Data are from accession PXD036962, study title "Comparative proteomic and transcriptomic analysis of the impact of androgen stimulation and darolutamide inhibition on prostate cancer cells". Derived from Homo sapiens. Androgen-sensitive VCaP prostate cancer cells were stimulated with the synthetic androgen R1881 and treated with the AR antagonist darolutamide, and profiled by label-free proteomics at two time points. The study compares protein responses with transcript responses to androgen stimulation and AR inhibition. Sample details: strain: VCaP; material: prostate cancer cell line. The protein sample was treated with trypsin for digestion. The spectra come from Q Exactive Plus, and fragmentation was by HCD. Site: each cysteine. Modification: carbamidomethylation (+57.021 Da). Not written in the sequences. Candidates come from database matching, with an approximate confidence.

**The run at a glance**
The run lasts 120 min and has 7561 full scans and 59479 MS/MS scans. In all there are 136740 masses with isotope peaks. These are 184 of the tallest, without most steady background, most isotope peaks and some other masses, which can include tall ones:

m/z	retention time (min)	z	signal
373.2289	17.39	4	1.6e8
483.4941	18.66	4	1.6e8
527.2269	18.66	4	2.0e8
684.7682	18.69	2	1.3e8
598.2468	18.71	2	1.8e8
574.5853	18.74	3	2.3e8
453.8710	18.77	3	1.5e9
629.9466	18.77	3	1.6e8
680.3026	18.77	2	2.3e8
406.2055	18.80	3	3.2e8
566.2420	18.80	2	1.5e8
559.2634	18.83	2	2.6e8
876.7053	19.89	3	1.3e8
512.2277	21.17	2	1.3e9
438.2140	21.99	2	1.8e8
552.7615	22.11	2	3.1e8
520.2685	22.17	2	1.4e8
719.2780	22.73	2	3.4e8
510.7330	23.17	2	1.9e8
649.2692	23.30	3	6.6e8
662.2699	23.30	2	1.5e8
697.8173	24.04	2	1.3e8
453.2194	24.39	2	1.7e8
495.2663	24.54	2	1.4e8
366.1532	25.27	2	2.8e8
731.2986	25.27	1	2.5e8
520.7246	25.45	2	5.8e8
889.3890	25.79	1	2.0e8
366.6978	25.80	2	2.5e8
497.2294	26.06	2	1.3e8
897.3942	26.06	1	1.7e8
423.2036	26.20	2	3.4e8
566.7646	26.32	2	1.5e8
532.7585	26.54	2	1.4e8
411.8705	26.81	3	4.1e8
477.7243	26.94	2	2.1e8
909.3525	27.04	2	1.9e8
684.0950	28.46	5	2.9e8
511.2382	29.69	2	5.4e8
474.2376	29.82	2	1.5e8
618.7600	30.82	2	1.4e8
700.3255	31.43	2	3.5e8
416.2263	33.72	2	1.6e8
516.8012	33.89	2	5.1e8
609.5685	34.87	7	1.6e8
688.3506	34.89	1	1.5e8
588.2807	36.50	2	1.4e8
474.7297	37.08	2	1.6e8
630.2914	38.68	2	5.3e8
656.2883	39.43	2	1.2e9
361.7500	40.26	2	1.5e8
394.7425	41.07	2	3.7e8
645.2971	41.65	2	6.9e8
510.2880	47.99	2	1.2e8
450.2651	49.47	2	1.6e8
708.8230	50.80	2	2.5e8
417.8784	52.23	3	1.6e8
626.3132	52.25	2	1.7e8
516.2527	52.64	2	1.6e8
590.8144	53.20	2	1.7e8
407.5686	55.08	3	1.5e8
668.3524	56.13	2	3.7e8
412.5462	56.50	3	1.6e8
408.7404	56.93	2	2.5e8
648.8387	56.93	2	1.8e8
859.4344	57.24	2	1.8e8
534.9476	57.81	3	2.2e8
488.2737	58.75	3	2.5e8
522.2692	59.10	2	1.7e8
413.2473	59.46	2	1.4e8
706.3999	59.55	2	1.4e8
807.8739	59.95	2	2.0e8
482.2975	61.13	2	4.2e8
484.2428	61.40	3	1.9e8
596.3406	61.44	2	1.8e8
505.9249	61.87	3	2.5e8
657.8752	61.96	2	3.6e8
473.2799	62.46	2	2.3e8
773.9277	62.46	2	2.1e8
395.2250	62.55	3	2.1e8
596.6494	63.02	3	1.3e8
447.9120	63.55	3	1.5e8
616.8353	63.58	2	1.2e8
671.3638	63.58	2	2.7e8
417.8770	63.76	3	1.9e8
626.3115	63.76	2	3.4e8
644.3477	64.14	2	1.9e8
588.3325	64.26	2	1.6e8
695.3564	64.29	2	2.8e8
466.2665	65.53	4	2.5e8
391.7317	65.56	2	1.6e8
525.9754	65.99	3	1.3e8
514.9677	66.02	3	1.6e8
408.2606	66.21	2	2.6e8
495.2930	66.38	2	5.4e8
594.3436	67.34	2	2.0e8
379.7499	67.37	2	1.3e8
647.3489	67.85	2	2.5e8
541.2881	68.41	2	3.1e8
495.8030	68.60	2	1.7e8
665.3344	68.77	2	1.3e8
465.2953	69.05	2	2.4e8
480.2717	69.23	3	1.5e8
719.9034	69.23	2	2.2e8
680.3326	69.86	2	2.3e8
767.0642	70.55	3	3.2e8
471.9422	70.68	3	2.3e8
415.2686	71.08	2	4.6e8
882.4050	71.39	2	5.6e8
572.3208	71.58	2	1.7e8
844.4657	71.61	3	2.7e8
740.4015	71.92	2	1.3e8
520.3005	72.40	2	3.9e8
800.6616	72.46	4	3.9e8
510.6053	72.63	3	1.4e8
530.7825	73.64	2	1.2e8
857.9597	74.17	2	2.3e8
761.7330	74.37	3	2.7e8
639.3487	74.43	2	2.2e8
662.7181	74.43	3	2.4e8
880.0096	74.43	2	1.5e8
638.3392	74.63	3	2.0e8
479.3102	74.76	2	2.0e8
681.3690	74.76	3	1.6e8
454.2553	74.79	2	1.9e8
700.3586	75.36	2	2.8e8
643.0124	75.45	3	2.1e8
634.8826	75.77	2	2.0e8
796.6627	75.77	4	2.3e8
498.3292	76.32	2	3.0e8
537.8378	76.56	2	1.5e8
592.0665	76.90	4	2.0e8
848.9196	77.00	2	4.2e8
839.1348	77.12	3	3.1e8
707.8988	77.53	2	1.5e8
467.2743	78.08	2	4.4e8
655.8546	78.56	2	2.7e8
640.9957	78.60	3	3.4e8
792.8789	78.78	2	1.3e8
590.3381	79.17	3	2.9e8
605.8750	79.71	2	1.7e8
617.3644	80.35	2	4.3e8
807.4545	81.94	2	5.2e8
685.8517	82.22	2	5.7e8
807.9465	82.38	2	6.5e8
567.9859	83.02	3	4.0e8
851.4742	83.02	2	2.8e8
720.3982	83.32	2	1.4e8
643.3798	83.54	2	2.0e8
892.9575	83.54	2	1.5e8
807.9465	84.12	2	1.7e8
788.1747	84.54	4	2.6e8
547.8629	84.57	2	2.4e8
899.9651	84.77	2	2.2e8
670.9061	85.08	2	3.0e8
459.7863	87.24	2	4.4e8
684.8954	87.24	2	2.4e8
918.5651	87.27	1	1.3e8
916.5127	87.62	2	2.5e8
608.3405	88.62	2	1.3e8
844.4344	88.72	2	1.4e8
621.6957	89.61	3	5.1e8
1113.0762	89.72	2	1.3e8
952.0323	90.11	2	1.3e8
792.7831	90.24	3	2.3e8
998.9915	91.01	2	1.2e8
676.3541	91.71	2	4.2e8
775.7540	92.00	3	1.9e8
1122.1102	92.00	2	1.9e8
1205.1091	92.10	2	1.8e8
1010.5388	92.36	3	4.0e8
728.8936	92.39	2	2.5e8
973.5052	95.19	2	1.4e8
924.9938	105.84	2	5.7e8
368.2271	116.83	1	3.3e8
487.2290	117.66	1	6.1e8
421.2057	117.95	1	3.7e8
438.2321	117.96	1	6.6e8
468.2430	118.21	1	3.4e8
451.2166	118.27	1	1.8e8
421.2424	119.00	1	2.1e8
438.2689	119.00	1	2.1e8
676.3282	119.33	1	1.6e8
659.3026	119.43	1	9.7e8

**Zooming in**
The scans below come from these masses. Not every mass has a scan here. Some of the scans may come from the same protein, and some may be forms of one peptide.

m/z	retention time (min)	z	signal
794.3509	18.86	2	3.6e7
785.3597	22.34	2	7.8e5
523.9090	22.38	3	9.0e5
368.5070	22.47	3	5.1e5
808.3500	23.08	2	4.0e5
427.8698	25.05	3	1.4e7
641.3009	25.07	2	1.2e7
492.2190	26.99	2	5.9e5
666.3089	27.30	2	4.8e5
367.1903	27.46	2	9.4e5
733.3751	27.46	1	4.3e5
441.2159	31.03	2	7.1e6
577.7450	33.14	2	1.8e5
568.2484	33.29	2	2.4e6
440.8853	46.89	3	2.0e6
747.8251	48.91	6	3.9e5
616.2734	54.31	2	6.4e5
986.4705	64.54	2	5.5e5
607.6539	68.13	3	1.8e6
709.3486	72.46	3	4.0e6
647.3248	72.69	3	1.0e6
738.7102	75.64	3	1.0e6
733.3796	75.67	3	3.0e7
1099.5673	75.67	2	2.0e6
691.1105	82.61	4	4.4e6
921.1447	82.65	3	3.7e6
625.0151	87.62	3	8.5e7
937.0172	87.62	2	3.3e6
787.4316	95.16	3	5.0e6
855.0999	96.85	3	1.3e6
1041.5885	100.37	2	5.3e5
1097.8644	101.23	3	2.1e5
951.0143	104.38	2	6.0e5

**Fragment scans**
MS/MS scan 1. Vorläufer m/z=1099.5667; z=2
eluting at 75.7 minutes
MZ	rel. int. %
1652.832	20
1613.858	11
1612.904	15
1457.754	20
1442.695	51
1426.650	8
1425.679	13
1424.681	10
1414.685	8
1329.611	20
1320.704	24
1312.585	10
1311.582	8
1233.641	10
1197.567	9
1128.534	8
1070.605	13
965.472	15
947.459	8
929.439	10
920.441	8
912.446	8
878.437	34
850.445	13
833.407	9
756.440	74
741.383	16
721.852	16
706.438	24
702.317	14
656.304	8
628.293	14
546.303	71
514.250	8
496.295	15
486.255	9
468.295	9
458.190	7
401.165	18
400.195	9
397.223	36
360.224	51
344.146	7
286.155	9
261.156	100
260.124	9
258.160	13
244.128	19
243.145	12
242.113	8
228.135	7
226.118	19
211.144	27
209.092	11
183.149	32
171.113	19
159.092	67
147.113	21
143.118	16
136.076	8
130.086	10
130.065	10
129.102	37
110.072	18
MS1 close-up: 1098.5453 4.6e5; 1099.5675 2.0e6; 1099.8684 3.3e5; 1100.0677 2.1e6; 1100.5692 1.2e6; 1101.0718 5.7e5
What each peak is: 147.113 (y(1) +K) | 261.156 (y(2) +N) | 360.224 (y(3) +V) | 546.303 (y(4) +W) | 756.440 (y(6) +PI) | 1070.605 (y(9) +SNL) | 1320.704 (y(11) +SY) | 1457.754 (y(12) +H) | 171.113 (b(2) +AV) | 401.165 (b(4) +DD) | 514.250 (b(5) +L) | 628.293 (b(6) +N) | 741.383 (b(7) +L) | 878.437 (b(8) +H) | 965.472 (b(9) +S) | 1128.534 (b(10) +Y) | 1329.611 (b(12) +SN) | 1442.695 (b(13) +L) | 721.852 (b(13)(2+)) | 1652.832 (b(15) +PI) | 129.102 (y(1)-18) | 130.086 (y(1)-17) | 243.145 (y(2)-18) | 244.128 (y(2)-17) | 947.459 (b(9)-18) | 1197.567 (b(11)-18) | 1311.582 (b(12)-18) | 1312.585 (b(12)-17) | 656.304 (b(12)-18(2+)) | 1424.681 (b(13)-18) | 1425.679 (b(13)-17) | 143.118 (a(2)) | 486.255 (a(5)) | 850.445 (a(8)) | 183.149 (int(LP-28)) | 211.144 (int(LP)) | 228.135 (int(LN)) | 258.160 (int(WV-28)) | 286.155 (int(WV)) | 344.146 (int(DDL)) | 397.223 (int(PIW)) | 400.195 (int(WVN)) | 458.190 (int(DDLN)) | 496.295 (int(PIWV)) | 110.072 (Imm-H) | 136.076 (Imm-Y) | 159.092 (Imm-W)
Best hit: AVDDLNLHSYSNLPIWVNK
Confidence: 99%
Protein: Cytoplasmic dynein 1 heavy chain 1 (DYNC1H1, Q14204)

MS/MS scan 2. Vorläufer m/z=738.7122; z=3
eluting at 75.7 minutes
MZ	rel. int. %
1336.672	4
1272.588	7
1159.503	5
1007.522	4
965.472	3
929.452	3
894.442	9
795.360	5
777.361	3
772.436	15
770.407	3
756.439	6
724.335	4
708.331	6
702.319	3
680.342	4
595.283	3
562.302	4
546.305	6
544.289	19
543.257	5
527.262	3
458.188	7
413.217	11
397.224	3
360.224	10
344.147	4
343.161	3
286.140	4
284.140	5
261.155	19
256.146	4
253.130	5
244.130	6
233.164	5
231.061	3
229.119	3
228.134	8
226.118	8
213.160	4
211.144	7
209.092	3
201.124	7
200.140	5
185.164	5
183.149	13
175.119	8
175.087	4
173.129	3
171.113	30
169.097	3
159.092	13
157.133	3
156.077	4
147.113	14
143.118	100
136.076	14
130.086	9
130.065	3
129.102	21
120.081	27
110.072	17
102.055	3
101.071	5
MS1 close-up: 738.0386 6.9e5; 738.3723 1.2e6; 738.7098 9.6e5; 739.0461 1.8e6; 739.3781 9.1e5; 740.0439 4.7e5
Relative to scan 1, this peptide measures about 16.00 Da heavier. The peaks in common include that scan's b(2), b(9), y(1), y(2) and y(3). Moved by the same mass: scan 1's y(4) to 562.302, y(6) to 772.436, y(11) to 1336.672.
What each peak is: 147.113 (y(1) +K) | 261.155 (y(2) +N) | 360.224 (y(3) +V) | 562.302 (y(4) +W(+15.99)) | 772.436 (y(6) +PI) | 1336.672 (y(11)) | 171.113 (b(2) +AV) | 286.140 (b(3) +D) | 965.472 (b(9)) | 129.102 (y(1)-18) | 130.086 (y(1)-17) | 244.130 (y(2)-17) | 544.289 (y(4)-18) | 143.118 (a(2)) | 183.149 (int(LP-28)) | 200.140 (int(LN-28)) | 201.124 (int(DL-28)) | 211.144 (int(LP)) | 228.134 (int(LN)) | 229.119 (int(DL)) | 231.061 (int(DD)) | 343.161 (int(DLN)) | 344.147 (int(DDL)) | 413.217 (int(PIW(+15.99))) | 458.188 (int(DDLN)) | 110.072 (Imm-H) | 136.076 (Imm-Y) | 159.092 (Imm-W)
Best hit: AVDDLNLHSYSNLPIW(+15.99)VNK
Confidence: 70%
Could also be: another sequence or form, probability 30%
Protein: Cytoplasmic dynein 1 heavy chain 1 (DYNC1H1, Q14204), if the peptide is right

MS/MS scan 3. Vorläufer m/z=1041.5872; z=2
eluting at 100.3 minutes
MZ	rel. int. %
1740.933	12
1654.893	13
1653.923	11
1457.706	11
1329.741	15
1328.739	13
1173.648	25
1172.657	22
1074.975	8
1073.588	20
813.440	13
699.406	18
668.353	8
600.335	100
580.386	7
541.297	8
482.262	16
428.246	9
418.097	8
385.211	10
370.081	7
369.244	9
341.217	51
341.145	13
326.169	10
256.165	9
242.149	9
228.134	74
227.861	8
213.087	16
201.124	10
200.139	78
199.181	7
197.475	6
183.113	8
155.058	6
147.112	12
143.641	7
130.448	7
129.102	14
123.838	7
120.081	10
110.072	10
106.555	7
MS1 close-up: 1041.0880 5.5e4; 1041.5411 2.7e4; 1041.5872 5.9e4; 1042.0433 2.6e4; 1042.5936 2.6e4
What each peak is: -
Best hit: unidentified

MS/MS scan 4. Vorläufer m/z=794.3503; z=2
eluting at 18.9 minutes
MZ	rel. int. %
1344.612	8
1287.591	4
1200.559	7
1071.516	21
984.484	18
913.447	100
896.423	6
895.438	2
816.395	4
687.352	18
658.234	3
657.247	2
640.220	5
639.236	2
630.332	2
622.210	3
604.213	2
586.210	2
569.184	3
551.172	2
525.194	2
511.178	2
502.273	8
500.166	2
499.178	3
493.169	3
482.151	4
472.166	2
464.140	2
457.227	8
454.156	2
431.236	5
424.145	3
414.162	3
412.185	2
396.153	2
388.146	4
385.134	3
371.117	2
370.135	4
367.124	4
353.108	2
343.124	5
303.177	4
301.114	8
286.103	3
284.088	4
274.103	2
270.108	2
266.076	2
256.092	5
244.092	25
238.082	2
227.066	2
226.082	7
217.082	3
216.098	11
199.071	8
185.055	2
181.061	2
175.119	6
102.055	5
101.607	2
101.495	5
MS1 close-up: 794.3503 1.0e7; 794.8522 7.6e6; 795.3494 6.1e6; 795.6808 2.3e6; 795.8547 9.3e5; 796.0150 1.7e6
What each peak is: 175.119 (y(1) +R) | 303.177 (y(2) +Q) | 431.236 (y(3) +Q) | 502.273 (y(4) +A) | 630.332 (y(5) +Q) | 687.352 (y(6) +G) | 816.395 (y(7) +E) | 913.447 (y(8) +P) | 457.227 (y(8)(2+)) | 984.484 (y(9) +A) | 1071.516 (y(10) +S) | 1200.559 (y(11) +E) | 1287.591 (y(12) +S) | 1344.612 (y(13) +G) | 244.092 (b(2) +NE) | 301.114 (b(3) +G) | 388.146 (b(4) +S) | 895.438 (y(8)-18) | 896.423 (y(8)-17) | 226.082 (b(2)-18) | 227.066 (b(2)-17) | 284.088 (b(3)-17) | 370.135 (b(4)-18) | 371.117 (b(4)-17) | 499.178 (b(5)-18) | 500.166 (b(5)-17) | 586.210 (b(6)-18) | 657.247 (b(7)-18) | 658.234 (b(7)-17) | 216.098 (a(2)) | 199.071 (int(SE-18)) | 217.082 (int(SE)) | 256.092 (int(EGS-18)) | 274.103 (int(EGS)) | 412.185 (int(PEGQ)) | 102.055 (Imm-E)
Best hit: NEGSESAPEGQAQQR
Confidence: 99%
Protein: Y-box-binding protein 1 (YBX1, P67809)

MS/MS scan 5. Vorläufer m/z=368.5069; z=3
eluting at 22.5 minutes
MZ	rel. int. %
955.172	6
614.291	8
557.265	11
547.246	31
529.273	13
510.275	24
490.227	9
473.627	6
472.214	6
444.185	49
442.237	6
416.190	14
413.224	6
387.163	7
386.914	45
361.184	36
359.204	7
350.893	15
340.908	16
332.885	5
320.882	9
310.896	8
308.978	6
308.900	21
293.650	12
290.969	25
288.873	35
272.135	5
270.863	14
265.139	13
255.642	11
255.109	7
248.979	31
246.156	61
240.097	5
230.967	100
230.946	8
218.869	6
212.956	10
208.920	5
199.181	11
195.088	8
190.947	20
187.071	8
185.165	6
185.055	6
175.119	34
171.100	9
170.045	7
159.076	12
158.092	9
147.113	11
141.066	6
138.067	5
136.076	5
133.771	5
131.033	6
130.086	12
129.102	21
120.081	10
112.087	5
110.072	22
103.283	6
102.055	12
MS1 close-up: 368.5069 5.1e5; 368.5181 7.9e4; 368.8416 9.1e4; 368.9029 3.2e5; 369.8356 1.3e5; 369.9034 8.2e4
What each peak is: 175.119 (y(1) +R) | 246.156 (y(2) +A) | 361.184 (y(3) +D) | 490.227 (y(4) +E) | 547.246 (y(5) +G) | 272.135 (b(2) +DR) | 387.163 (b(3) +D) | 444.185 (b(4) +G) | 557.265 (b(5) +L) | 614.291 (b(6) +G) | 158.092 (y(1)-17) | 472.214 (y(4)-18) | 255.109 (b(2)-17) | 416.190 (a(4)) | 529.273 (a(5)) | 102.055 (Imm-E) | 112.087 (Imm-R-17)
Best hit: DRDGLGEDAR
Confidence: 99%
Protein: Peroxisomal ATPase PEX6 (PEX6, Q13608)

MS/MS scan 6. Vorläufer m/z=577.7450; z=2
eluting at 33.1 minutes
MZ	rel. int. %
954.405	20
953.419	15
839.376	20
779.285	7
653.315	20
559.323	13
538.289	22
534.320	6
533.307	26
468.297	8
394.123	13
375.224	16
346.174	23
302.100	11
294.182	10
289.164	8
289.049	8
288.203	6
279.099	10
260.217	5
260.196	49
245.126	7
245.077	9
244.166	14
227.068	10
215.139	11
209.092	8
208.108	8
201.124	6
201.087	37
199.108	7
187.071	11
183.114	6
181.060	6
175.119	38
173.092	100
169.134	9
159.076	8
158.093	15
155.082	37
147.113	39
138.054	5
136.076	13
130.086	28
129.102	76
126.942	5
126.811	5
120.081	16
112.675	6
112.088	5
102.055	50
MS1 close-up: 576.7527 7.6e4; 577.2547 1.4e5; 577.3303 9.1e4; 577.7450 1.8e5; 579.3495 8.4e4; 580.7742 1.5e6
What each peak is: 147.113 (y(1) +K) | 260.196 (y(2) +I) | 375.224 (y(3) +D) | 538.289 (y(4) +Y) | 653.315 (y(5) +N(+0.98)) | 839.376 (y(7) +GE) | 954.405 (y(8) +D) | 201.087 (b(2) +AE) | 129.102 (y(1)-18) | 130.086 (y(1)-17) | 173.092 (a(2)) | 302.100 (int(EDG)) | 394.123 (int(N(+0.98)YD)) | 102.055 (Imm-E) | 136.076 (Imm-Y)
Best hit: AEDGEN(+0.98)YDIK
Confidence: 99%
Protein: Tubulin-specific chaperone A (TBCA, O75347)

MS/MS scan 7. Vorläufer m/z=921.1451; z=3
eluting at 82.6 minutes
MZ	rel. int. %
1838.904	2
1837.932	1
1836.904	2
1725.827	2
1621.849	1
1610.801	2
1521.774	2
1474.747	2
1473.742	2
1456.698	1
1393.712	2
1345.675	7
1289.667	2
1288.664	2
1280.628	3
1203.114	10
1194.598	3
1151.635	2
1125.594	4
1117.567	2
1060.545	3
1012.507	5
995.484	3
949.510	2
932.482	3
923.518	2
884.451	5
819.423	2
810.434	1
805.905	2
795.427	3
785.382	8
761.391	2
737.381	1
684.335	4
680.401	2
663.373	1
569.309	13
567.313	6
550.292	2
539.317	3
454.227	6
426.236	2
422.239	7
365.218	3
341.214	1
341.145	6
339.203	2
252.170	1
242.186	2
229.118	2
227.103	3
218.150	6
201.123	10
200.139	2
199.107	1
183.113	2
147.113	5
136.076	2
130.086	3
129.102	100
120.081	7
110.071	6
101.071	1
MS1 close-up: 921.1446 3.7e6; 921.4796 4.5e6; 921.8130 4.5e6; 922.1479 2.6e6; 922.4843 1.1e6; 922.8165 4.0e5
What each peak is: 147.113 (y(1) +K) | 218.150 (y(2) +A) | 365.218 (y(3) +F) | 183.113 (y(3)(2+)) | 422.239 (y(4) +G) | 569.309 (y(5) +F) | 684.335 (y(6) +D) | 785.382 (y(7) +T) | 884.451 (y(8) +V) | 1012.507 (y(9) +Q) | 1125.594 (y(10) +I) | 1345.675 (y(12) +GY) | 1610.801 (y(14) +HQ) | 805.905 (y(14)(2+)) | 1725.827 (y(15) +D) | 1838.904 (y(16) +I) | 1203.114 (y(21)(2+)) | 229.118 (b(2) +DL) | 810.434 (b(7)) | 923.518 (b(8) +L) | 1151.635 (b(10) +ID) | 737.381 (b(13)(2+) +HQG) | 129.102 (y(1)-18) | 130.086 (y(1)-17) | 200.139 (y(2)-18) | 995.484 (y(9)-17) | 1456.698 (y(13)-17) | 1194.598 (y(21)-17(2+)) | 339.203 (b(3)-18) | 567.313 (b(10)-18(2+)) | 201.123 (a(2)) | 199.107 (int(PE-28)) | 227.103 (int(PE)) | 242.186 (int(LK)) | 341.145 (int(PEN)) | 454.227 (int(PENL)) | 680.401 (int(PENLLI)) | 101.071 (Imm-Q) | 110.071 (Imm-H) | 120.081 (Imm-F) | 136.076 (Imm-Y)
Best hit: DLKPENLLIDHQGYIQVTDFGFAK
Confidence: 99%
Protein: cAMP-dependent protein kinase catalytic subunit beta (PRKACB, P22694)

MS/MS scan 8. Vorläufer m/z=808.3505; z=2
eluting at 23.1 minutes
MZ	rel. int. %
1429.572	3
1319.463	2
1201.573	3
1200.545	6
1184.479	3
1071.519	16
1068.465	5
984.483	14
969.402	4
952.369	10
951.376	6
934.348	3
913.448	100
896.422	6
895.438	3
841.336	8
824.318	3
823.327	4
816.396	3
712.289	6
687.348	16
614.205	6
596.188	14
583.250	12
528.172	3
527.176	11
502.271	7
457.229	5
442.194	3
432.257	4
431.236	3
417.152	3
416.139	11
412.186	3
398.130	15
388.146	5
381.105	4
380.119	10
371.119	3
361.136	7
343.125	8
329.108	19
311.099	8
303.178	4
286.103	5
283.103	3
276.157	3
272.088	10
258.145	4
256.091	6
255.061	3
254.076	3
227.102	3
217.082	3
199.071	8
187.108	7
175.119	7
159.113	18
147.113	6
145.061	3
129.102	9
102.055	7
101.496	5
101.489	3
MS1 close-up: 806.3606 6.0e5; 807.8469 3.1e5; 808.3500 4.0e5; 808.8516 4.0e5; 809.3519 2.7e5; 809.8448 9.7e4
Against scan 4, the neutral mass is about 28.00 Da heavier. The peaks in common include that scan's y(4), y(6), y(7), y(8), y(8)(2+), y(9), y(10) and y(11). Shifted by that mass: scan 4's b(2) to 272.088, b(3) to 329.108, b(4) to 416.139.
What each peak is: 175.119 (y(1) +R) | 303.178 (y(2) +Q) | 431.236 (y(3) +Q) | 502.271 (y(4) +A) | 687.348 (y(6) +GQ) | 816.396 (y(7) +E) | 913.448 (y(8) +P) | 457.229 (y(8)(2+)) | 984.483 (y(9) +A) | 1071.519 (y(10) +S) | 1200.545 (y(11) +E) | 272.088 (b(2) +(+27.99)-NE) | 329.108 (b(3) +G) | 416.139 (b(4) +S) | 895.438 (y(8)-18) | 896.422 (y(8)-17) | 254.076 (b(2)-18) | 255.061 (b(2)-17) | 311.099 (b(3)-18) | 398.130 (b(4)-18) | 527.176 (b(5)-18) | 614.205 (b(6)-18) | 388.146 (a(4)) | 145.061 (int(GS)) | 199.071 (int(SE-18)) | 217.082 (int(SE)) | 227.102 (int(PE)) | 361.136 (int(GSES)) | 102.055 (Imm-E)
Best hit: (+27.99)-NEGSESAPEGQAQQR
Confidence: 85%
Could also be: another sequence or form, probability 15%
Protein: Y-box-binding protein 1 (YBX1, P67809)

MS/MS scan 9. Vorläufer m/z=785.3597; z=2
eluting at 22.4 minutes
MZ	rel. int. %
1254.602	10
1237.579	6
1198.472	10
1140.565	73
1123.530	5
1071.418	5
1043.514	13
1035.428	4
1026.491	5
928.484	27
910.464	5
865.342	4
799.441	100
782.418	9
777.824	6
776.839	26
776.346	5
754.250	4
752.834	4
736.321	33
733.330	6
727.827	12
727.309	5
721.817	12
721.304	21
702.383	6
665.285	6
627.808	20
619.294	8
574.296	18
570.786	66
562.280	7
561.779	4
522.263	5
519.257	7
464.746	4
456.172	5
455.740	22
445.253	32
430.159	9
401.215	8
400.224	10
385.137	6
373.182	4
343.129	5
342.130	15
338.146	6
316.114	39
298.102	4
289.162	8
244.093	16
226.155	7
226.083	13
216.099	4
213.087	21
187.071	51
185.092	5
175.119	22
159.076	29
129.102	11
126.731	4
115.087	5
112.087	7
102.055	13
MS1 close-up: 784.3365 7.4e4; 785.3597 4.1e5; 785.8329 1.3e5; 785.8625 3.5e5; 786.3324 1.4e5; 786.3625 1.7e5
What each peak is: 175.119 (y(1) +R) | 289.162 (y(2) +N) | 445.253 (y(4) +GV) | 574.296 (y(5) +E) | 702.383 (y(6) +K) | 799.441 (y(7) +P) | 400.224 (y(7)(2+)) | 928.484 (y(8) +E) | 464.746 (y(8)(2+)) | 1043.514 (y(9) +D) | 522.263 (y(9)(2+)) | 1140.565 (y(10) +P) | 570.786 (y(10)(2+)) | 1254.602 (y(11) +N) | 627.808 (y(11)(2+)) | 187.071 (b(2) +DA) | 316.114 (b(3) +E) | 430.159 (b(4) +N) | 782.418 (y(7)-17) | 455.740 (y(8)-18(2+)) | 1026.491 (y(9)-17) | 1123.530 (y(10)-17) | 561.779 (y(10)-18(2+)) | 1237.579 (y(11)-17) | 619.294 (y(11)-17(2+)) | 298.102 (b(3)-18) | 754.250 (b(7)-17) | 159.076 (a(2)) | 185.092 (int(PD-28)) | 213.087 (int(PD)) | 216.099 (int(EN-28)) | 226.083 (int(EN-18)) | 226.155 (int(PK)) | 244.093 (int(EN)) | 342.130 (int(PDE)) | 456.172 (int(ENPD)) | 102.055 (Imm-E) | 112.087 (Imm-R-17)
Best hit: DAENPDEPKEGVNR
Confidence: 99%
Protein: Rab3 GTPase-activating protein non-catalytic subunit (RAB3GAP2, Q9H2M9)
Probably co-isolated: ESRYEEEEEQSR, charge 2, m/z 785.83; its peaks: 373.182 (b(3)) | 519.257 (y(4)) | 665.285 (b(5)) | 1035.428 (y(8))

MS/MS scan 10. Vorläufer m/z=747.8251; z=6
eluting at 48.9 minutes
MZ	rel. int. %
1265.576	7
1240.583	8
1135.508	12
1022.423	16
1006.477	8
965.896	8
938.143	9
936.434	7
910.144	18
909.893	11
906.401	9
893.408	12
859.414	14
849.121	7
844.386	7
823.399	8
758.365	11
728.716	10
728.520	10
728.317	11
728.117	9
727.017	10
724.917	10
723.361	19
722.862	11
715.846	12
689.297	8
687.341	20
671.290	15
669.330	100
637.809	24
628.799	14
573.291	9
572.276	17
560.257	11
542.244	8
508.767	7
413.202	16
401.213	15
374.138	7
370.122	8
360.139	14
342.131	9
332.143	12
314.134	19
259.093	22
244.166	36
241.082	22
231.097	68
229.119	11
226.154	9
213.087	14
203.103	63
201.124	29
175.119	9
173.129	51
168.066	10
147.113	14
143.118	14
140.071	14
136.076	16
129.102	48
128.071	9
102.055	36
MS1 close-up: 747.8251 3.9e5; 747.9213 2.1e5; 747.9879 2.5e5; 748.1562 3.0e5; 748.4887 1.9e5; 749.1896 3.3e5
What each peak is: -
Best hit: no peptide assigned

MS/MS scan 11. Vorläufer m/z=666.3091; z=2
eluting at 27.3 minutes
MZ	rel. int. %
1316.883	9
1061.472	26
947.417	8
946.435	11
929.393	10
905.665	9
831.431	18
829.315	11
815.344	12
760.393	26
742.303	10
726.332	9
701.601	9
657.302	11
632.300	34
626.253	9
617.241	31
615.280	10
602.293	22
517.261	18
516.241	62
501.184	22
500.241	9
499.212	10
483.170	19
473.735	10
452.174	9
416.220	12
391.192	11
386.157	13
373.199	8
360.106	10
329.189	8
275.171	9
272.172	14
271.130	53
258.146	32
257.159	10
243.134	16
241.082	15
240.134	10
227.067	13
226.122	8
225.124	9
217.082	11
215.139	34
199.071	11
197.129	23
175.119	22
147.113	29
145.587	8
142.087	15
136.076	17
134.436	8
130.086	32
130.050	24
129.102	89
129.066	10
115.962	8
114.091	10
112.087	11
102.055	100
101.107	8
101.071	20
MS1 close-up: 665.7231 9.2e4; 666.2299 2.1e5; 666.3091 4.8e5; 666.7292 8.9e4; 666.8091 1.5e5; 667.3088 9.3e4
What each peak is: 147.113 (y(1) +K) | 275.171 (y(2) +Q) | 632.300 (y(5) +DNQ) | 760.393 (y(6) +K) | 831.431 (y(7) +A) | 416.220 (y(7)(2+)) | 473.735 (y(8)(2+) +D) | 142.087 (b(1) +(+27.99)-L) | 271.130 (b(2) +E) | 386.157 (b(3) +D) | 501.184 (b(4) +D) | 815.344 (b(7) +AKD) | 929.393 (b(8) +N) | 129.102 (y(1)-18) | 130.086 (y(1)-17) | 257.159 (y(2)-18) | 258.146 (y(2)-17) | 500.241 (y(4)-17) | 615.280 (y(5)-17) | 483.170 (b(4)-18) | 114.091 (a(1)) | 243.134 (a(2)) | 657.302 (p-18(2+)) | 360.106 (int(EDD)) | 101.071 (Imm-Q) | 101.107 (Imm-K) | 102.055 (Imm-E)
Best hit: (+27.99)-LEDDAKDNQQK
Confidence: 85%
Could also be: another sequence or form, probability 15%
Protein: Cytoplasmic dynein 1 heavy chain 1 (DYNC1H1, Q14204)

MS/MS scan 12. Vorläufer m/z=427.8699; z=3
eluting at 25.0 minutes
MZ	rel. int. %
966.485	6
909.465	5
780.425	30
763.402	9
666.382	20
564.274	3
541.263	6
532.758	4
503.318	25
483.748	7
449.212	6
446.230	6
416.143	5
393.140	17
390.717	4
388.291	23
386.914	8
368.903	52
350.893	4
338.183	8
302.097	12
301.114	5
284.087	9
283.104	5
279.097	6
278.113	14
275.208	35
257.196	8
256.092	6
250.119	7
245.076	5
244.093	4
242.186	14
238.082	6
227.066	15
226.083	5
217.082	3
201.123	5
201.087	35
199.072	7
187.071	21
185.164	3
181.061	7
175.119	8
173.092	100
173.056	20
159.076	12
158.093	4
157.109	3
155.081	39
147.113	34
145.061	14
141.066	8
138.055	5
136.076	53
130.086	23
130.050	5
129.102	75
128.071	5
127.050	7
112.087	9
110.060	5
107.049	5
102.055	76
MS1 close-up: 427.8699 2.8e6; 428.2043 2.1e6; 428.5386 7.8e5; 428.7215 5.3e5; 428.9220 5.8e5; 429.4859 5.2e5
Against scan 6, the neutral mass is about 127.11 Da heavier. The peaks in common include that scan's b(2) and y(1). Moved by the same mass: that scan's y(5) to 780.425 (y(6) here), y(7) to 966.485 (y(8) here).
What each peak is: 147.113 (y(1) +K) | 275.208 (y(2) +K) | 388.291 (y(3) +I) | 503.318 (y(4) +D) | 666.382 (y(5) +Y) | 780.425 (y(6) +N) | 390.717 (y(6)(2+)) | 909.465 (y(7) +E) | 966.485 (y(8) +G) | 483.748 (y(8)(2+)) | 541.263 (y(9)(2+) +D) | 201.087 (b(2) +AE) | 129.102 (y(1)-18) | 130.086 (y(1)-17) | 257.196 (y(2)-18) | 763.402 (y(6)-17) | 446.230 (y(7)-18(2+)) | 173.092 (a(2)) | 145.061 (int(DG-28)) | 159.076 (int(GE-28)) | 173.056 (int(DG)) | 187.071 (int(GE)) | 217.082 (int(ED-28)) | 226.083 (int(EN-18)) | 227.066 (int(ED-18)) | 242.186 (int(IK)) | 244.093 (int(EN)) | 245.076 (int(ED)) | 250.119 (int(NY-28)) | 278.113 (int(NY)) | 279.097 (int(YD)) | 283.104 (int(GEN-18)) | 284.087 (int(EDG-18)) | 301.114 (int(GEN)) | 302.097 (int(EDG)) | 393.140 (int(NYD)) | 416.143 (int(DGEN)) | 102.055 (Imm-E) | 136.076 (Imm-Y)
Best hit: AEDGENYDIKK
Confidence: 99%
Protein: Tubulin-specific chaperone A (TBCA, O75347)

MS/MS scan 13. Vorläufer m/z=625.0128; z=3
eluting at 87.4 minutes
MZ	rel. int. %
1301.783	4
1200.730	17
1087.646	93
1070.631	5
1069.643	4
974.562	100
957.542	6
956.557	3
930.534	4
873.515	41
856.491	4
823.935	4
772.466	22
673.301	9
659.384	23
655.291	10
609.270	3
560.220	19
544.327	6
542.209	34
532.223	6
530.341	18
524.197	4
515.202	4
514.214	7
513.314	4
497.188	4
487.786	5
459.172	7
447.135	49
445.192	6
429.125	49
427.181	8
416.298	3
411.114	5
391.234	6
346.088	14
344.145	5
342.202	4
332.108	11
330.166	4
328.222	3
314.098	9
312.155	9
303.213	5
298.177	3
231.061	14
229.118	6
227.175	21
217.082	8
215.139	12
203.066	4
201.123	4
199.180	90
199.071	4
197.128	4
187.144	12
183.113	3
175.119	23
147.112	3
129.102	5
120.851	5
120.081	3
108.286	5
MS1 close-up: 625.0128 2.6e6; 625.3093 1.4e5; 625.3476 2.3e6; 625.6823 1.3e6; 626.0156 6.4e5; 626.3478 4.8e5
What each peak is: 175.119 (y(1) +R) | 303.213 (y(2) +K) | 416.298 (y(3) +L) | 530.341 (y(4) +N) | 659.384 (y(5) +E) | 772.466 (y(6) +L) | 873.515 (y(7) +T) | 974.562 (y(8) +T) | 487.786 (y(8)(2+)) | 1087.646 (y(9) +I) | 544.327 (y(9)(2+)) | 1200.730 (y(10) +I) | 1301.783 (y(11) +T) | 823.935 (y(14)(2+) +DDD) | 227.175 (b(2) +IL) | 342.202 (b(3) +D) | 673.301 (b(6) +DDT) | 513.314 (y(4)-17) | 856.491 (y(7)-17) | 956.557 (y(8)-18) | 957.542 (y(8)-17) | 1069.643 (y(9)-18) | 655.291 (b(6)-18) | 199.180 (a(2)) | 187.144 (int(TI-28)) | 197.128 (int(TI-18)) | 199.071 (int(DT-18)) | 201.123 (int(LD-28)) | 203.066 (int(DD-28)) | 215.139 (int(TI)) | 217.082 (int(DT)) | 229.118 (int(LD)) | 231.061 (int(DD)) | 312.155 (int(DTI-18)) | 314.098 (int(DDT-18)) | 328.222 (int(TII)) | 330.166 (int(DTI)) | 332.108 (int(DDT)) | 344.145 (int(LDD)) | 346.088 (int(DDD)) | 445.192 (int(DDTI)) | 447.135 (int(DDDT)) | 459.172 (int(LDDD))
Best hit: ILDDDTIITTLENLKR
Confidence: 99%
Protein: Cytoplasmic dynein 1 heavy chain 1 (DYNC1H1, Q14204)

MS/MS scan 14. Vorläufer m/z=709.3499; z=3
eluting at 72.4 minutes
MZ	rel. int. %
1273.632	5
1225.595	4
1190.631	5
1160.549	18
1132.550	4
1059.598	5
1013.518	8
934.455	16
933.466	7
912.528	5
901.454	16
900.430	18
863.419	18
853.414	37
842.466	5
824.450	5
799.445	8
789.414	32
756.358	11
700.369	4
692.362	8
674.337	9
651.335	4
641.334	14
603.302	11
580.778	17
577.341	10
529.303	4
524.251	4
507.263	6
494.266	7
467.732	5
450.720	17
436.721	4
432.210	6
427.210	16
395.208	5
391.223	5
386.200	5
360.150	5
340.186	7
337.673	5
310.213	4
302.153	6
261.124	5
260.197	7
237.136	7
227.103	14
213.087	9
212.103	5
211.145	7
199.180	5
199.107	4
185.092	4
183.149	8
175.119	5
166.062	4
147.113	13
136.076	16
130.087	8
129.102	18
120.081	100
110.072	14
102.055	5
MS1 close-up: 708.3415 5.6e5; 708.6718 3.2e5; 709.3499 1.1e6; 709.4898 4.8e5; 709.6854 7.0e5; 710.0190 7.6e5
What each peak is: 147.113 (y(1) +K) | 260.197 (y(2) +L) | 494.266 (y(4) +SM(+15.99)) | 641.334 (y(5) +F) | 756.358 (y(6) +D) | 853.414 (y(7) +P) | 427.210 (y(7)(2+)) | 933.466 (y(16)(2+)) | 261.124 (b(2) +(+42.01)-AF) | 651.335 (b(5) +PHR) | 863.419 (b(7) +PD) | 432.210 (b(7)(2+)) | 934.455 (b(8) +A) | 467.732 (b(8)(2+)) | 1160.549 (b(10) +PE) | 580.778 (b(10)(2+)) | 1273.632 (b(11) +L) | 129.102 (y(1)-18) | 130.087 (y(1)-17) | 692.362 (y(6)-64) | 789.414 (y(7)-64) | 395.208 (y(7)-64(2+)) | 1132.550 (a(10)) | 183.149 (int(LP-28)) | 185.092 (int(PD-28)) | 199.107 (int(PE-28)) | 211.145 (int(LP)) | 213.087 (int(PD)) | 227.103 (int(PE)) | 340.186 (int(PEL)) | 391.223 (int(PHR)) | 603.302 (int(PHRPD)) | 674.337 (int(PHRPDA)) | 102.055 (Imm-E) | 110.072 (Imm-H) | 120.081 (Imm-F)
Best hit: (+42.01)-AFPHRPDAPELPDFSM(+15.99)LK
Confidence: 99%
Protein: Vacuolar protein sorting-associated protein 33B (VPS33B, Q9H267)

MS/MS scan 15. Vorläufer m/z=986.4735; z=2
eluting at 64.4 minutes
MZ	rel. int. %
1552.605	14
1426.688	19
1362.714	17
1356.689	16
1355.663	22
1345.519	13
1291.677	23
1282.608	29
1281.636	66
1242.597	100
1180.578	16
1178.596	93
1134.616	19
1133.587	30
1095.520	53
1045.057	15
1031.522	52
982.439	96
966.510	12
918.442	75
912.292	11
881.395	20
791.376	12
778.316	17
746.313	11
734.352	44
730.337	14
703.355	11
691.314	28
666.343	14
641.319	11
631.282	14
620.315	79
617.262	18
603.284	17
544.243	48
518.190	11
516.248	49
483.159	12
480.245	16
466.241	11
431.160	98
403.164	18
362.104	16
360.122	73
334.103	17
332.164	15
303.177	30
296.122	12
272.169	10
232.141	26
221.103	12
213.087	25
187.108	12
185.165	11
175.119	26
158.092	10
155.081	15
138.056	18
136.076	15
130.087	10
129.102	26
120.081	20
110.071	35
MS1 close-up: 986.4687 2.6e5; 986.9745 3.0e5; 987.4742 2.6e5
What each peak is: 175.119 (y(1) +R) | 232.141 (y(2) +G) | 303.177 (y(3) +A) | 466.241 (y(4) +Y) | 620.315 (y(6) +PG) | 734.352 (y(7) +N) | 881.395 (y(8) +M(+15.99)) | 982.439 (y(9) +T) | 1095.520 (y(10) +I) | 1242.597 (y(11) +F) | 1355.663 (y(12) +I) | 1426.688 (y(13) +A) | 187.108 (b(2) +VS) | 617.262 (b(6)) | 730.337 (b(7) +I) | 158.092 (y(1)-17) | 603.284 (y(6)-17) | 918.442 (y(9)-64) | 1031.522 (y(10)-64) | 1178.596 (y(11)-64) | 1291.677 (y(12)-64) | 1362.714 (y(13)-64) | 666.343 (b(7)-64) | 332.164 (int(M(+15.99)AI)) | 334.103 (int(DM(+15.99)A)) | 360.122 (int(PDM(+15.99))) | 431.160 (int(PDM(+15.99)A)) | 544.243 (int(PDM(+15.99)AI)) | 691.314 (int(PDM(+15.99)AIF)) | 120.081 (Imm-F) | 136.076 (Imm-Y)
Best hit: VSPDM(+15.99)AIFITM(+15.99)NPGYAGR
Confidence: 99%
Protein: Cytoplasmic dynein 1 heavy chain 1 (DYNC1H1, Q14204)

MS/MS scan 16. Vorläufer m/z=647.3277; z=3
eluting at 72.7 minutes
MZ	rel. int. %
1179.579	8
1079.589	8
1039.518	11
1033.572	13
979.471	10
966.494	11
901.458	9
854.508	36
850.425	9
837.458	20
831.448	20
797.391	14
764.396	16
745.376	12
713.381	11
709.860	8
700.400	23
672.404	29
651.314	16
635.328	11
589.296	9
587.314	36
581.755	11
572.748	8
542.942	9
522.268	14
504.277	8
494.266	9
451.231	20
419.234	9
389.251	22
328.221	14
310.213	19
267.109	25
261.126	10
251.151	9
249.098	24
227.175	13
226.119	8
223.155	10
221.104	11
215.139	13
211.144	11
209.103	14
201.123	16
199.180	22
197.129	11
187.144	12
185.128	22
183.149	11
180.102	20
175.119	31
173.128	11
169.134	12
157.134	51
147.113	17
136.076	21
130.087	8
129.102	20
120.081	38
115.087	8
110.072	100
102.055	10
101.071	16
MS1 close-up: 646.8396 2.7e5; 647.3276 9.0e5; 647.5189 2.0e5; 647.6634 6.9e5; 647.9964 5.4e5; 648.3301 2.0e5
What each peak is: 175.119 (y(1) +R) | 389.251 (y(3) +LT) | 504.277 (y(4) +D) | 651.314 (y(5) +M(+15.99)) | 764.396 (y(6) +I) | 901.458 (y(7) +H) | 709.860 (y(11)(2+)) | 745.376 (y(12)(2+) +A) | 542.942 (y(13)(3+) +H) | 185.128 (b(2) +AL) | 451.231 (b(4) +EH) | 226.119 (b(4)(2+)) | 522.268 (b(5) +A) | 797.391 (b(7) +FQ) | 1039.518 (b(9) +LE) | 587.314 (y(5)-64) | 700.400 (y(6)-64) | 837.458 (y(7)-64) | 966.494 (y(8)-64) | 1079.589 (y(9)-64) | 713.381 (y(12)-64(2+)) | 157.134 (a(2)) | 101.071 (Imm-Q) | 102.055 (Imm-E) | 110.072 (Imm-H) | 120.081 (Imm-F)
Best hit: ALEHAFQLEHIM(+15.99)DLTR
Confidence: 99%
Protein: Cytoplasmic dynein 1 heavy chain 1 (DYNC1H1, Q14204)

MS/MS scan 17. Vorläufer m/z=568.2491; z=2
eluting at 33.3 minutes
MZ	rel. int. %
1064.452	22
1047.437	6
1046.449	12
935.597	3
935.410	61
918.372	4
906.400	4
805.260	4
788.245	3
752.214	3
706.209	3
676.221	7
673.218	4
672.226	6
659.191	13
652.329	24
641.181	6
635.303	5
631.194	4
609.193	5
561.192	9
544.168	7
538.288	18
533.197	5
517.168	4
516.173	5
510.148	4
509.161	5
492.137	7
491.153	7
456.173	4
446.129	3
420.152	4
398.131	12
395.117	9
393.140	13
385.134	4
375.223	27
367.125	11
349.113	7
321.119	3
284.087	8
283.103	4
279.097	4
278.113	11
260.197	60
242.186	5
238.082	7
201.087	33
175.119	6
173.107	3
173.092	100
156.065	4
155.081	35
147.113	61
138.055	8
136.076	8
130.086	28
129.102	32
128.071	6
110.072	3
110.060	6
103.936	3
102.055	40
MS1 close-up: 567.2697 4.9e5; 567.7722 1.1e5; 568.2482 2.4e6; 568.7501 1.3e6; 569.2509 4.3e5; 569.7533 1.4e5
Against scan 6, this peptide measures about 18.99 Da lighter. The peaks in common include that scan's b(2), y(1), y(2), y(3) and y(4). Moved by the same mass: that scan's y(8) to 935.410.
What each peak is: 147.113 (y(1) +K) | 260.197 (y(2) +I) | 375.223 (y(3) +D) | 538.288 (y(4) +Y) | 652.329 (y(5) +N) | 935.410 (y(8) +D(-18.01)GE) | 1064.452 (y(9) +E) | 201.087 (b(2) +AE) | 129.102 (y(1)-18) | 130.086 (y(1)-17) | 242.186 (y(2)-18) | 635.303 (y(5)-17) | 1046.449 (y(9)-18) | 173.092 (a(2)) | 278.113 (int(NY)) | 279.097 (int(YD)) | 284.087 (int(ED(-18.01)G)) | 393.140 (int(NYD)) | 398.131 (int(D(-18.01)GEN)) | 102.055 (Imm-E) | 136.076 (Imm-Y)
Best hit: AED(-18.01)GENYDIK
Confidence: 75%
Could also be: AEDGE(-18.01)NYDIK, probability 15%
The fragments leave the site open.
Protein: Tubulin-specific chaperone A (TBCA, O75347)

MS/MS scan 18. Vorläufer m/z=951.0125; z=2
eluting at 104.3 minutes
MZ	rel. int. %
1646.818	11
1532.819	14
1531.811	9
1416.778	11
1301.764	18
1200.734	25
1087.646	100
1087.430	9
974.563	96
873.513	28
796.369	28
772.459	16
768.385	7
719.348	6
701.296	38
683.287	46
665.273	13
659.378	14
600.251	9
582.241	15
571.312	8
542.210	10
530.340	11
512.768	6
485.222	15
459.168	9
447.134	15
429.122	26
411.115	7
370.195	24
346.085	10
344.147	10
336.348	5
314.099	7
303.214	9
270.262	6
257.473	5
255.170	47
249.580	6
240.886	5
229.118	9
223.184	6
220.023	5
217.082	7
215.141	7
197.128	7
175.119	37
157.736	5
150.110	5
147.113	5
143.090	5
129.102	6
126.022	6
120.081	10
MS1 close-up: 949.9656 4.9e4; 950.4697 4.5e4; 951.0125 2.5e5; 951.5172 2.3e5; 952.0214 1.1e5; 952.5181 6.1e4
Relative to scan 13, this peptide measures about 27.99 Da heavier. The peaks in common include scan 13's y(4), y(5), y(6), y(7), y(8), y(9), y(10) and y(11). Shifted by that mass: that scan's b(2) to 255.170, b(3) to 370.195, b(6) to 701.296.
What each peak is: 175.119 (y(1) +R) | 303.214 (y(2) +K) | 530.340 (y(4) +NL) | 659.378 (y(5) +E) | 772.459 (y(6) +L) | 873.513 (y(7) +T) | 974.563 (y(8) +T) | 1087.646 (y(9) +I) | 1200.734 (y(10) +I) | 1301.764 (y(11) +T) | 1416.778 (y(12) +D) | 1531.811 (y(13) +D) | 255.170 (b(2) +(+27.99)-IL) | 370.195 (b(3) +D) | 485.222 (b(4) +D) | 600.251 (b(5) +D) | 701.296 (b(6) +T) | 582.241 (b(5)-18) | 683.287 (b(6)-18) | 796.369 (b(7)-18) | 217.082 (int(DT)) | 229.118 (int(LD)) | 344.147 (int(LDD)) | 346.085 (int(DDD)) | 447.134 (int(DDDT)) | 459.168 (int(LDDD)) | 1532.819 (y(13) iso1)
Best hit: (+27.99)-ILDDDTIITTLENLKR
Confidence: 90%
Protein: Cytoplasmic dynein 1 heavy chain 1 (DYNC1H1, Q14204)

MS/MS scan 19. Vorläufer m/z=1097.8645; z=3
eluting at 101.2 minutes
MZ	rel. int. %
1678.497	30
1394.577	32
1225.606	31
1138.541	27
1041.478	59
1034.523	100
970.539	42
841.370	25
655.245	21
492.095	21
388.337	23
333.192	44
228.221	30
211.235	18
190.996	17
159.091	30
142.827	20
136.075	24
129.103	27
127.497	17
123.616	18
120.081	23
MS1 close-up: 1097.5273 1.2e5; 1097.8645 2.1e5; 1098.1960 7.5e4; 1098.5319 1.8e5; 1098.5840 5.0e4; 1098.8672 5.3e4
What each peak is: 333.192 (y(2) +WK) | 841.370 (y(6)) | 1041.478 (y(8) +SL) | 1225.606 (y(10) +AL) | 129.103 (y(1)-18) | 120.081 (Imm-F) | 136.075 (Imm-Y) | 159.091 (Imm-W)
Best hit: KFSQTVLGADSEALTDSWEALSLDTEYWK picked at isotope +1
Confidence: 60%
Could also be: another sequence or form, probability 40%
Protein: Rab3 GTPase-activating protein non-catalytic subunit (RAB3GAP2, Q9H2M9), if the peptide is right

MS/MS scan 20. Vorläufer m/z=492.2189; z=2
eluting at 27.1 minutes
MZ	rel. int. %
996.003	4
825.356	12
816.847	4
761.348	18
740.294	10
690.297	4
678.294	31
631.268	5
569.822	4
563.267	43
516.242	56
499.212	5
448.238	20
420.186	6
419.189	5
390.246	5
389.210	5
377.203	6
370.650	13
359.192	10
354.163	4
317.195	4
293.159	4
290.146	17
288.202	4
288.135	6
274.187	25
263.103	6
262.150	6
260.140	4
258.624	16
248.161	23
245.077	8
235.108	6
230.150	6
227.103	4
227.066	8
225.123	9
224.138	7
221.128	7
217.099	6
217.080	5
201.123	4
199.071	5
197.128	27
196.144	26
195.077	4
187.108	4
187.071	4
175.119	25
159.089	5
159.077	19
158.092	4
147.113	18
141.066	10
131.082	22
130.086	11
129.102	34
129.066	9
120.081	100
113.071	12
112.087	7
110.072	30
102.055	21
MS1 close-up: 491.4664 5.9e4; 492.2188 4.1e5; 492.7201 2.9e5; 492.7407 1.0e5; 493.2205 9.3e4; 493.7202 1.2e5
What each peak is: 147.113 (y(1) +K) | 248.161 (y(2) +T) | 377.203 (y(3) +E) | 448.238 (y(4) +A) | 563.267 (y(5) +N(+0.98)) | 678.294 (y(6) +D) | 825.356 (y(7) +F) | 159.077 (b(2) +GT) | 129.102 (y(1)-18) | 130.086 (y(1)-17) | 230.150 (y(2)-18) | 359.192 (y(3)-18) | 141.066 (b(2)-18) | 288.135 (b(3)-18) | 131.082 (a(2)) | 102.055 (Imm-E) | 120.081 (Imm-F)
Best hit: GTFDN(+0.98)AETK
Confidence: 99%
Protein: Cytoplasmic dynein 1 heavy chain 1 (DYNC1H1, Q14204)

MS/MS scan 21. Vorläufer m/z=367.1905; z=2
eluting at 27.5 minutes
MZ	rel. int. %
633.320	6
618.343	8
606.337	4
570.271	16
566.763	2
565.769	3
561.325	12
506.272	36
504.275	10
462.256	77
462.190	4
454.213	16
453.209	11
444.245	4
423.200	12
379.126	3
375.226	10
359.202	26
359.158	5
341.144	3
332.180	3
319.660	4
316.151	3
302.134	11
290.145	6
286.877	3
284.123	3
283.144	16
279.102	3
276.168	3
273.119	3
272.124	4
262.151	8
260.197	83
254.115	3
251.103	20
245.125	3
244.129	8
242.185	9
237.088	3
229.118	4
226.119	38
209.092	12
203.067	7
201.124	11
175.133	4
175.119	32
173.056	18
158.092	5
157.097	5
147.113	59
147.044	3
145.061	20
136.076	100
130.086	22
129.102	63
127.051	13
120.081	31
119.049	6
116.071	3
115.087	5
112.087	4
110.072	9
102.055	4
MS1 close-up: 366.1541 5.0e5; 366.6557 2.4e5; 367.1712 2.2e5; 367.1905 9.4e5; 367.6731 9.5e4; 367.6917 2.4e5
What each peak is: 147.113 (y(1) +K) | 260.197 (y(2) +I) | 375.226 (y(3) +D) | 462.256 (y(4) +S) | 561.325 (y(5) +V) | 618.343 (y(6) +G) | 173.056 (b(2) +N(+0.98)G) | 272.124 (b(3) +V) | 359.158 (b(4) +S) | 129.102 (y(1)-18) | 130.086 (y(1)-17) | 242.185 (y(2)-18) | 444.245 (y(4)-18) | 254.115 (b(3)-18) | 341.144 (b(4)-18) | 145.061 (a(2)) | 244.129 (a(3)) | 284.123 (int(VSD-18)) | 302.134 (int(VSD)) | 316.151 (int(SDI))
Best hit: N(+0.98)GVSDIK
Confidence: 99%
Protein: cAMP-dependent protein kinase catalytic subunit beta (PRKACB, P22694)

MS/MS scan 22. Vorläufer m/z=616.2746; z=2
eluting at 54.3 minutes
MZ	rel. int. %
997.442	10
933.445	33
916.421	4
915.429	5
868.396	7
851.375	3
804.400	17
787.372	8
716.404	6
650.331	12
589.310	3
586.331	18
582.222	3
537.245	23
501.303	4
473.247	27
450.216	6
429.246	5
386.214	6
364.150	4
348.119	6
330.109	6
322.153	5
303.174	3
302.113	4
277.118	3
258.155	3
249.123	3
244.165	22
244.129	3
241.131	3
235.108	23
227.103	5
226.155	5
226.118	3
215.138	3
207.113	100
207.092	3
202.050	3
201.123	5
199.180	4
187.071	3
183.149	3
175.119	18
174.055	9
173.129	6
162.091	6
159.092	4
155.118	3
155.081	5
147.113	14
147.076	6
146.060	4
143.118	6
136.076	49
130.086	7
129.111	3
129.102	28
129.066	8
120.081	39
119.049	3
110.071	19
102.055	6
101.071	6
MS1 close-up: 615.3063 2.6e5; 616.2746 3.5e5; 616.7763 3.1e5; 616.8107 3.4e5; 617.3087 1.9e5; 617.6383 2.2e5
What each peak is: 175.119 (y(1) +R) | 322.153 (y(2) +M(+15.99)) | 450.216 (y(3) +Q) | 537.245 (y(4) +S) | 650.331 (y(5) +L) | 868.396 (y(6) +W(+31.99)) | 997.442 (y(7) +E) | 235.108 (b(2) +SF) | 364.150 (b(3) +E) | 582.222 (b(4) +W(+31.99)) | 258.155 (y(2)-64) | 386.214 (y(3)-64) | 473.247 (y(4)-64) | 586.331 (y(5)-64) | 804.400 (y(6)-64) | 851.375 (y(6)-17) | 933.445 (y(7)-64) | 207.113 (a(2)) | 101.071 (Imm-Q) | 102.055 (Imm-E) | 120.081 (Imm-F) | 159.092 (Imm-W)
Best hit: SFEW(+31.99)LSQM(+15.99)R
Confidence: 90%
Protein: Cytoplasmic dynein 1 heavy chain 1 (DYNC1H1, Q14204)

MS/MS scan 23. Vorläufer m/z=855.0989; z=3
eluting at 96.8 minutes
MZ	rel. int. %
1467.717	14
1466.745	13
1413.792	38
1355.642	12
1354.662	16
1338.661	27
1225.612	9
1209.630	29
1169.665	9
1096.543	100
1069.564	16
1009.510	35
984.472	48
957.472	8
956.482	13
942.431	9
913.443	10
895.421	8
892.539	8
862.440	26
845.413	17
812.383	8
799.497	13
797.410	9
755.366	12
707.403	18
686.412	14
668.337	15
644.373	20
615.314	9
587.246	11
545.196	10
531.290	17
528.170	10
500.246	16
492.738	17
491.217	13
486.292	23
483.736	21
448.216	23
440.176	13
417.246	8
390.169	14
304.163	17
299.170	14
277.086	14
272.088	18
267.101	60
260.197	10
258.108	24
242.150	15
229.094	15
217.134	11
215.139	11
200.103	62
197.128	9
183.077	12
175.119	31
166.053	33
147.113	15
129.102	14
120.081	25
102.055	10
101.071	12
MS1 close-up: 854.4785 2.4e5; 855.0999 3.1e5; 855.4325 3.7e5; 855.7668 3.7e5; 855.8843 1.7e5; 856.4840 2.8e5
What each peak is: 175.119 (y(1) +R) | 304.163 (y(2) +E) | 417.246 (y(3) +L) | 531.290 (y(4) +N) | 644.373 (y(5) +L) | 862.440 (y(6) +W(+31.99)) | 1009.510 (y(7) +F) | 1096.543 (y(8) +S) | 1209.630 (y(9) +I) | 1338.661 (y(10) +E) | 1466.745 (y(11) +Q) | 500.246 (b(4)) | 668.337 (b(6) +PA) | 755.366 (b(7) +S) | 812.383 (b(8) +G) | 913.443 (b(9) +T) | 984.472 (b(10) +A) | 492.738 (b(10)(2+)) | 1225.612 (b(12) +LQ) | 1354.662 (b(13) +E) | 845.413 (y(6)-17) | 895.421 (b(9)-18) | 448.216 (b(9)-18(2+)) | 483.736 (b(10)-18(2+)) | 956.482 (a(10)) | 242.150 (int(LQ)) | 258.108 (int(QE)) | 101.071 (Imm-Q) | 102.055 (Imm-E) | 120.081 (Imm-F)
Best hit: LDRDPASGTALQEISFW(+31.99)LNLER
Confidence: 90%
Protein: Cytoplasmic dynein 1 heavy chain 1 (DYNC1H1, Q14204)

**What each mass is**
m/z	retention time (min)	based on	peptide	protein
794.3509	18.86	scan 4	NEGSESAPEGQAQQR	YBX1
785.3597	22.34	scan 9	DAENPDEPKEGVNR	RAB3GAP2
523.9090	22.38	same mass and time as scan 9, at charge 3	DAENPDEPKEGVNR	RAB3GAP2
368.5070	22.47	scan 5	DRDGLGEDAR	PEX6
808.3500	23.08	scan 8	(+27.99)-NEGSESAPEGQAQQR	YBX1
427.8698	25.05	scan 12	AEDGENYDIKK	TBCA
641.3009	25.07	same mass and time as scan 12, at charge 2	AEDGENYDIKK	TBCA
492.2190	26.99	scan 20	GTFDN(+0.98)AETK	DYNC1H1
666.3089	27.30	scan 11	(+27.99)-LEDDAKDNQQK	DYNC1H1
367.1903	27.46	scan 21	N(+0.98)GVSDIK	PRKACB
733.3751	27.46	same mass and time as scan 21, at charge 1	N(+0.98)GVSDIK	PRKACB
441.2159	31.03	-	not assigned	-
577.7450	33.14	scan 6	AEDGEN(+0.98)YDIK	TBCA
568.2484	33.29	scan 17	AED(-18.01)GENYDIK (site uncertain)	TBCA
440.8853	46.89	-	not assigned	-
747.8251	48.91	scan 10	not assigned	-
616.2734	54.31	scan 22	SFEW(+31.99)LSQM(+15.99)R	DYNC1H1
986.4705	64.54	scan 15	VSPDM(+15.99)AIFITM(+15.99)NPGYAGR	DYNC1H1
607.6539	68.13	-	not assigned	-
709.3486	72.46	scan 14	(+42.01)-AFPHRPDAPELPDFSM(+15.99)LK	VPS33B
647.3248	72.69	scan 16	ALEHAFQLEHIM(+15.99)DLTR	DYNC1H1
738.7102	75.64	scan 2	AVDDLNLHSYSNLPIW(+15.99)VNK (uncertain)	DYNC1H1, if the peptide is right
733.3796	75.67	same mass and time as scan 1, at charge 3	AVDDLNLHSYSNLPIWVNK	DYNC1H1
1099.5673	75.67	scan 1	AVDDLNLHSYSNLPIWVNK	DYNC1H1
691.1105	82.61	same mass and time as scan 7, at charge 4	DLKPENLLIDHQGYIQVTDFGFAK	PRKACB
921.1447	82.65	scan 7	DLKPENLLIDHQGYIQVTDFGFAK	PRKACB
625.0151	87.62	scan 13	ILDDDTIITTLENLKR	DYNC1H1
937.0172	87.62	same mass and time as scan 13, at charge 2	ILDDDTIITTLENLKR	DYNC1H1
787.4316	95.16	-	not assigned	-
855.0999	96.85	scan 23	LDRDPASGTALQEISFW(+31.99)LNLER	DYNC1H1
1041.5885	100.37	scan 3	not assigned	-
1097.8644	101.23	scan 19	KFSQTVLGADSEALTDSWEALSLDTEYWK picked at isotope +1 (uncertain)	RAB3GAP2, if the peptide is right
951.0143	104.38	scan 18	(+27.99)-ILDDDTIITTLENLKR	DYNC1H1

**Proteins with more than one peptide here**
- Scans 1, 11, 13, 15, 16, 18, 20, 22 and 23: 8 peptides of Cytoplasmic dynein 1 heavy chain 1 (DYNC1H1, Q14204). These scans cover residues 262-283, 884-902, 1091-1099, 1835-1843, 2008-2025, 2436-2451, 3419-3429 and 3760-3775 of its 4646 residues. Scan 2 may belong here too.
- Scans 6, 12 and 17: 2 peptides of Tubulin-specific chaperone A (TBCA, O75347). These scans cover residues 42-52 of its 108 residues.
- Scans 7 and 21: 2 peptides of cAMP-dependent protein kinase catalytic subunit beta (PRKACB, P22694). These scans cover residues 167-190 and 287-293 of its 351 residues.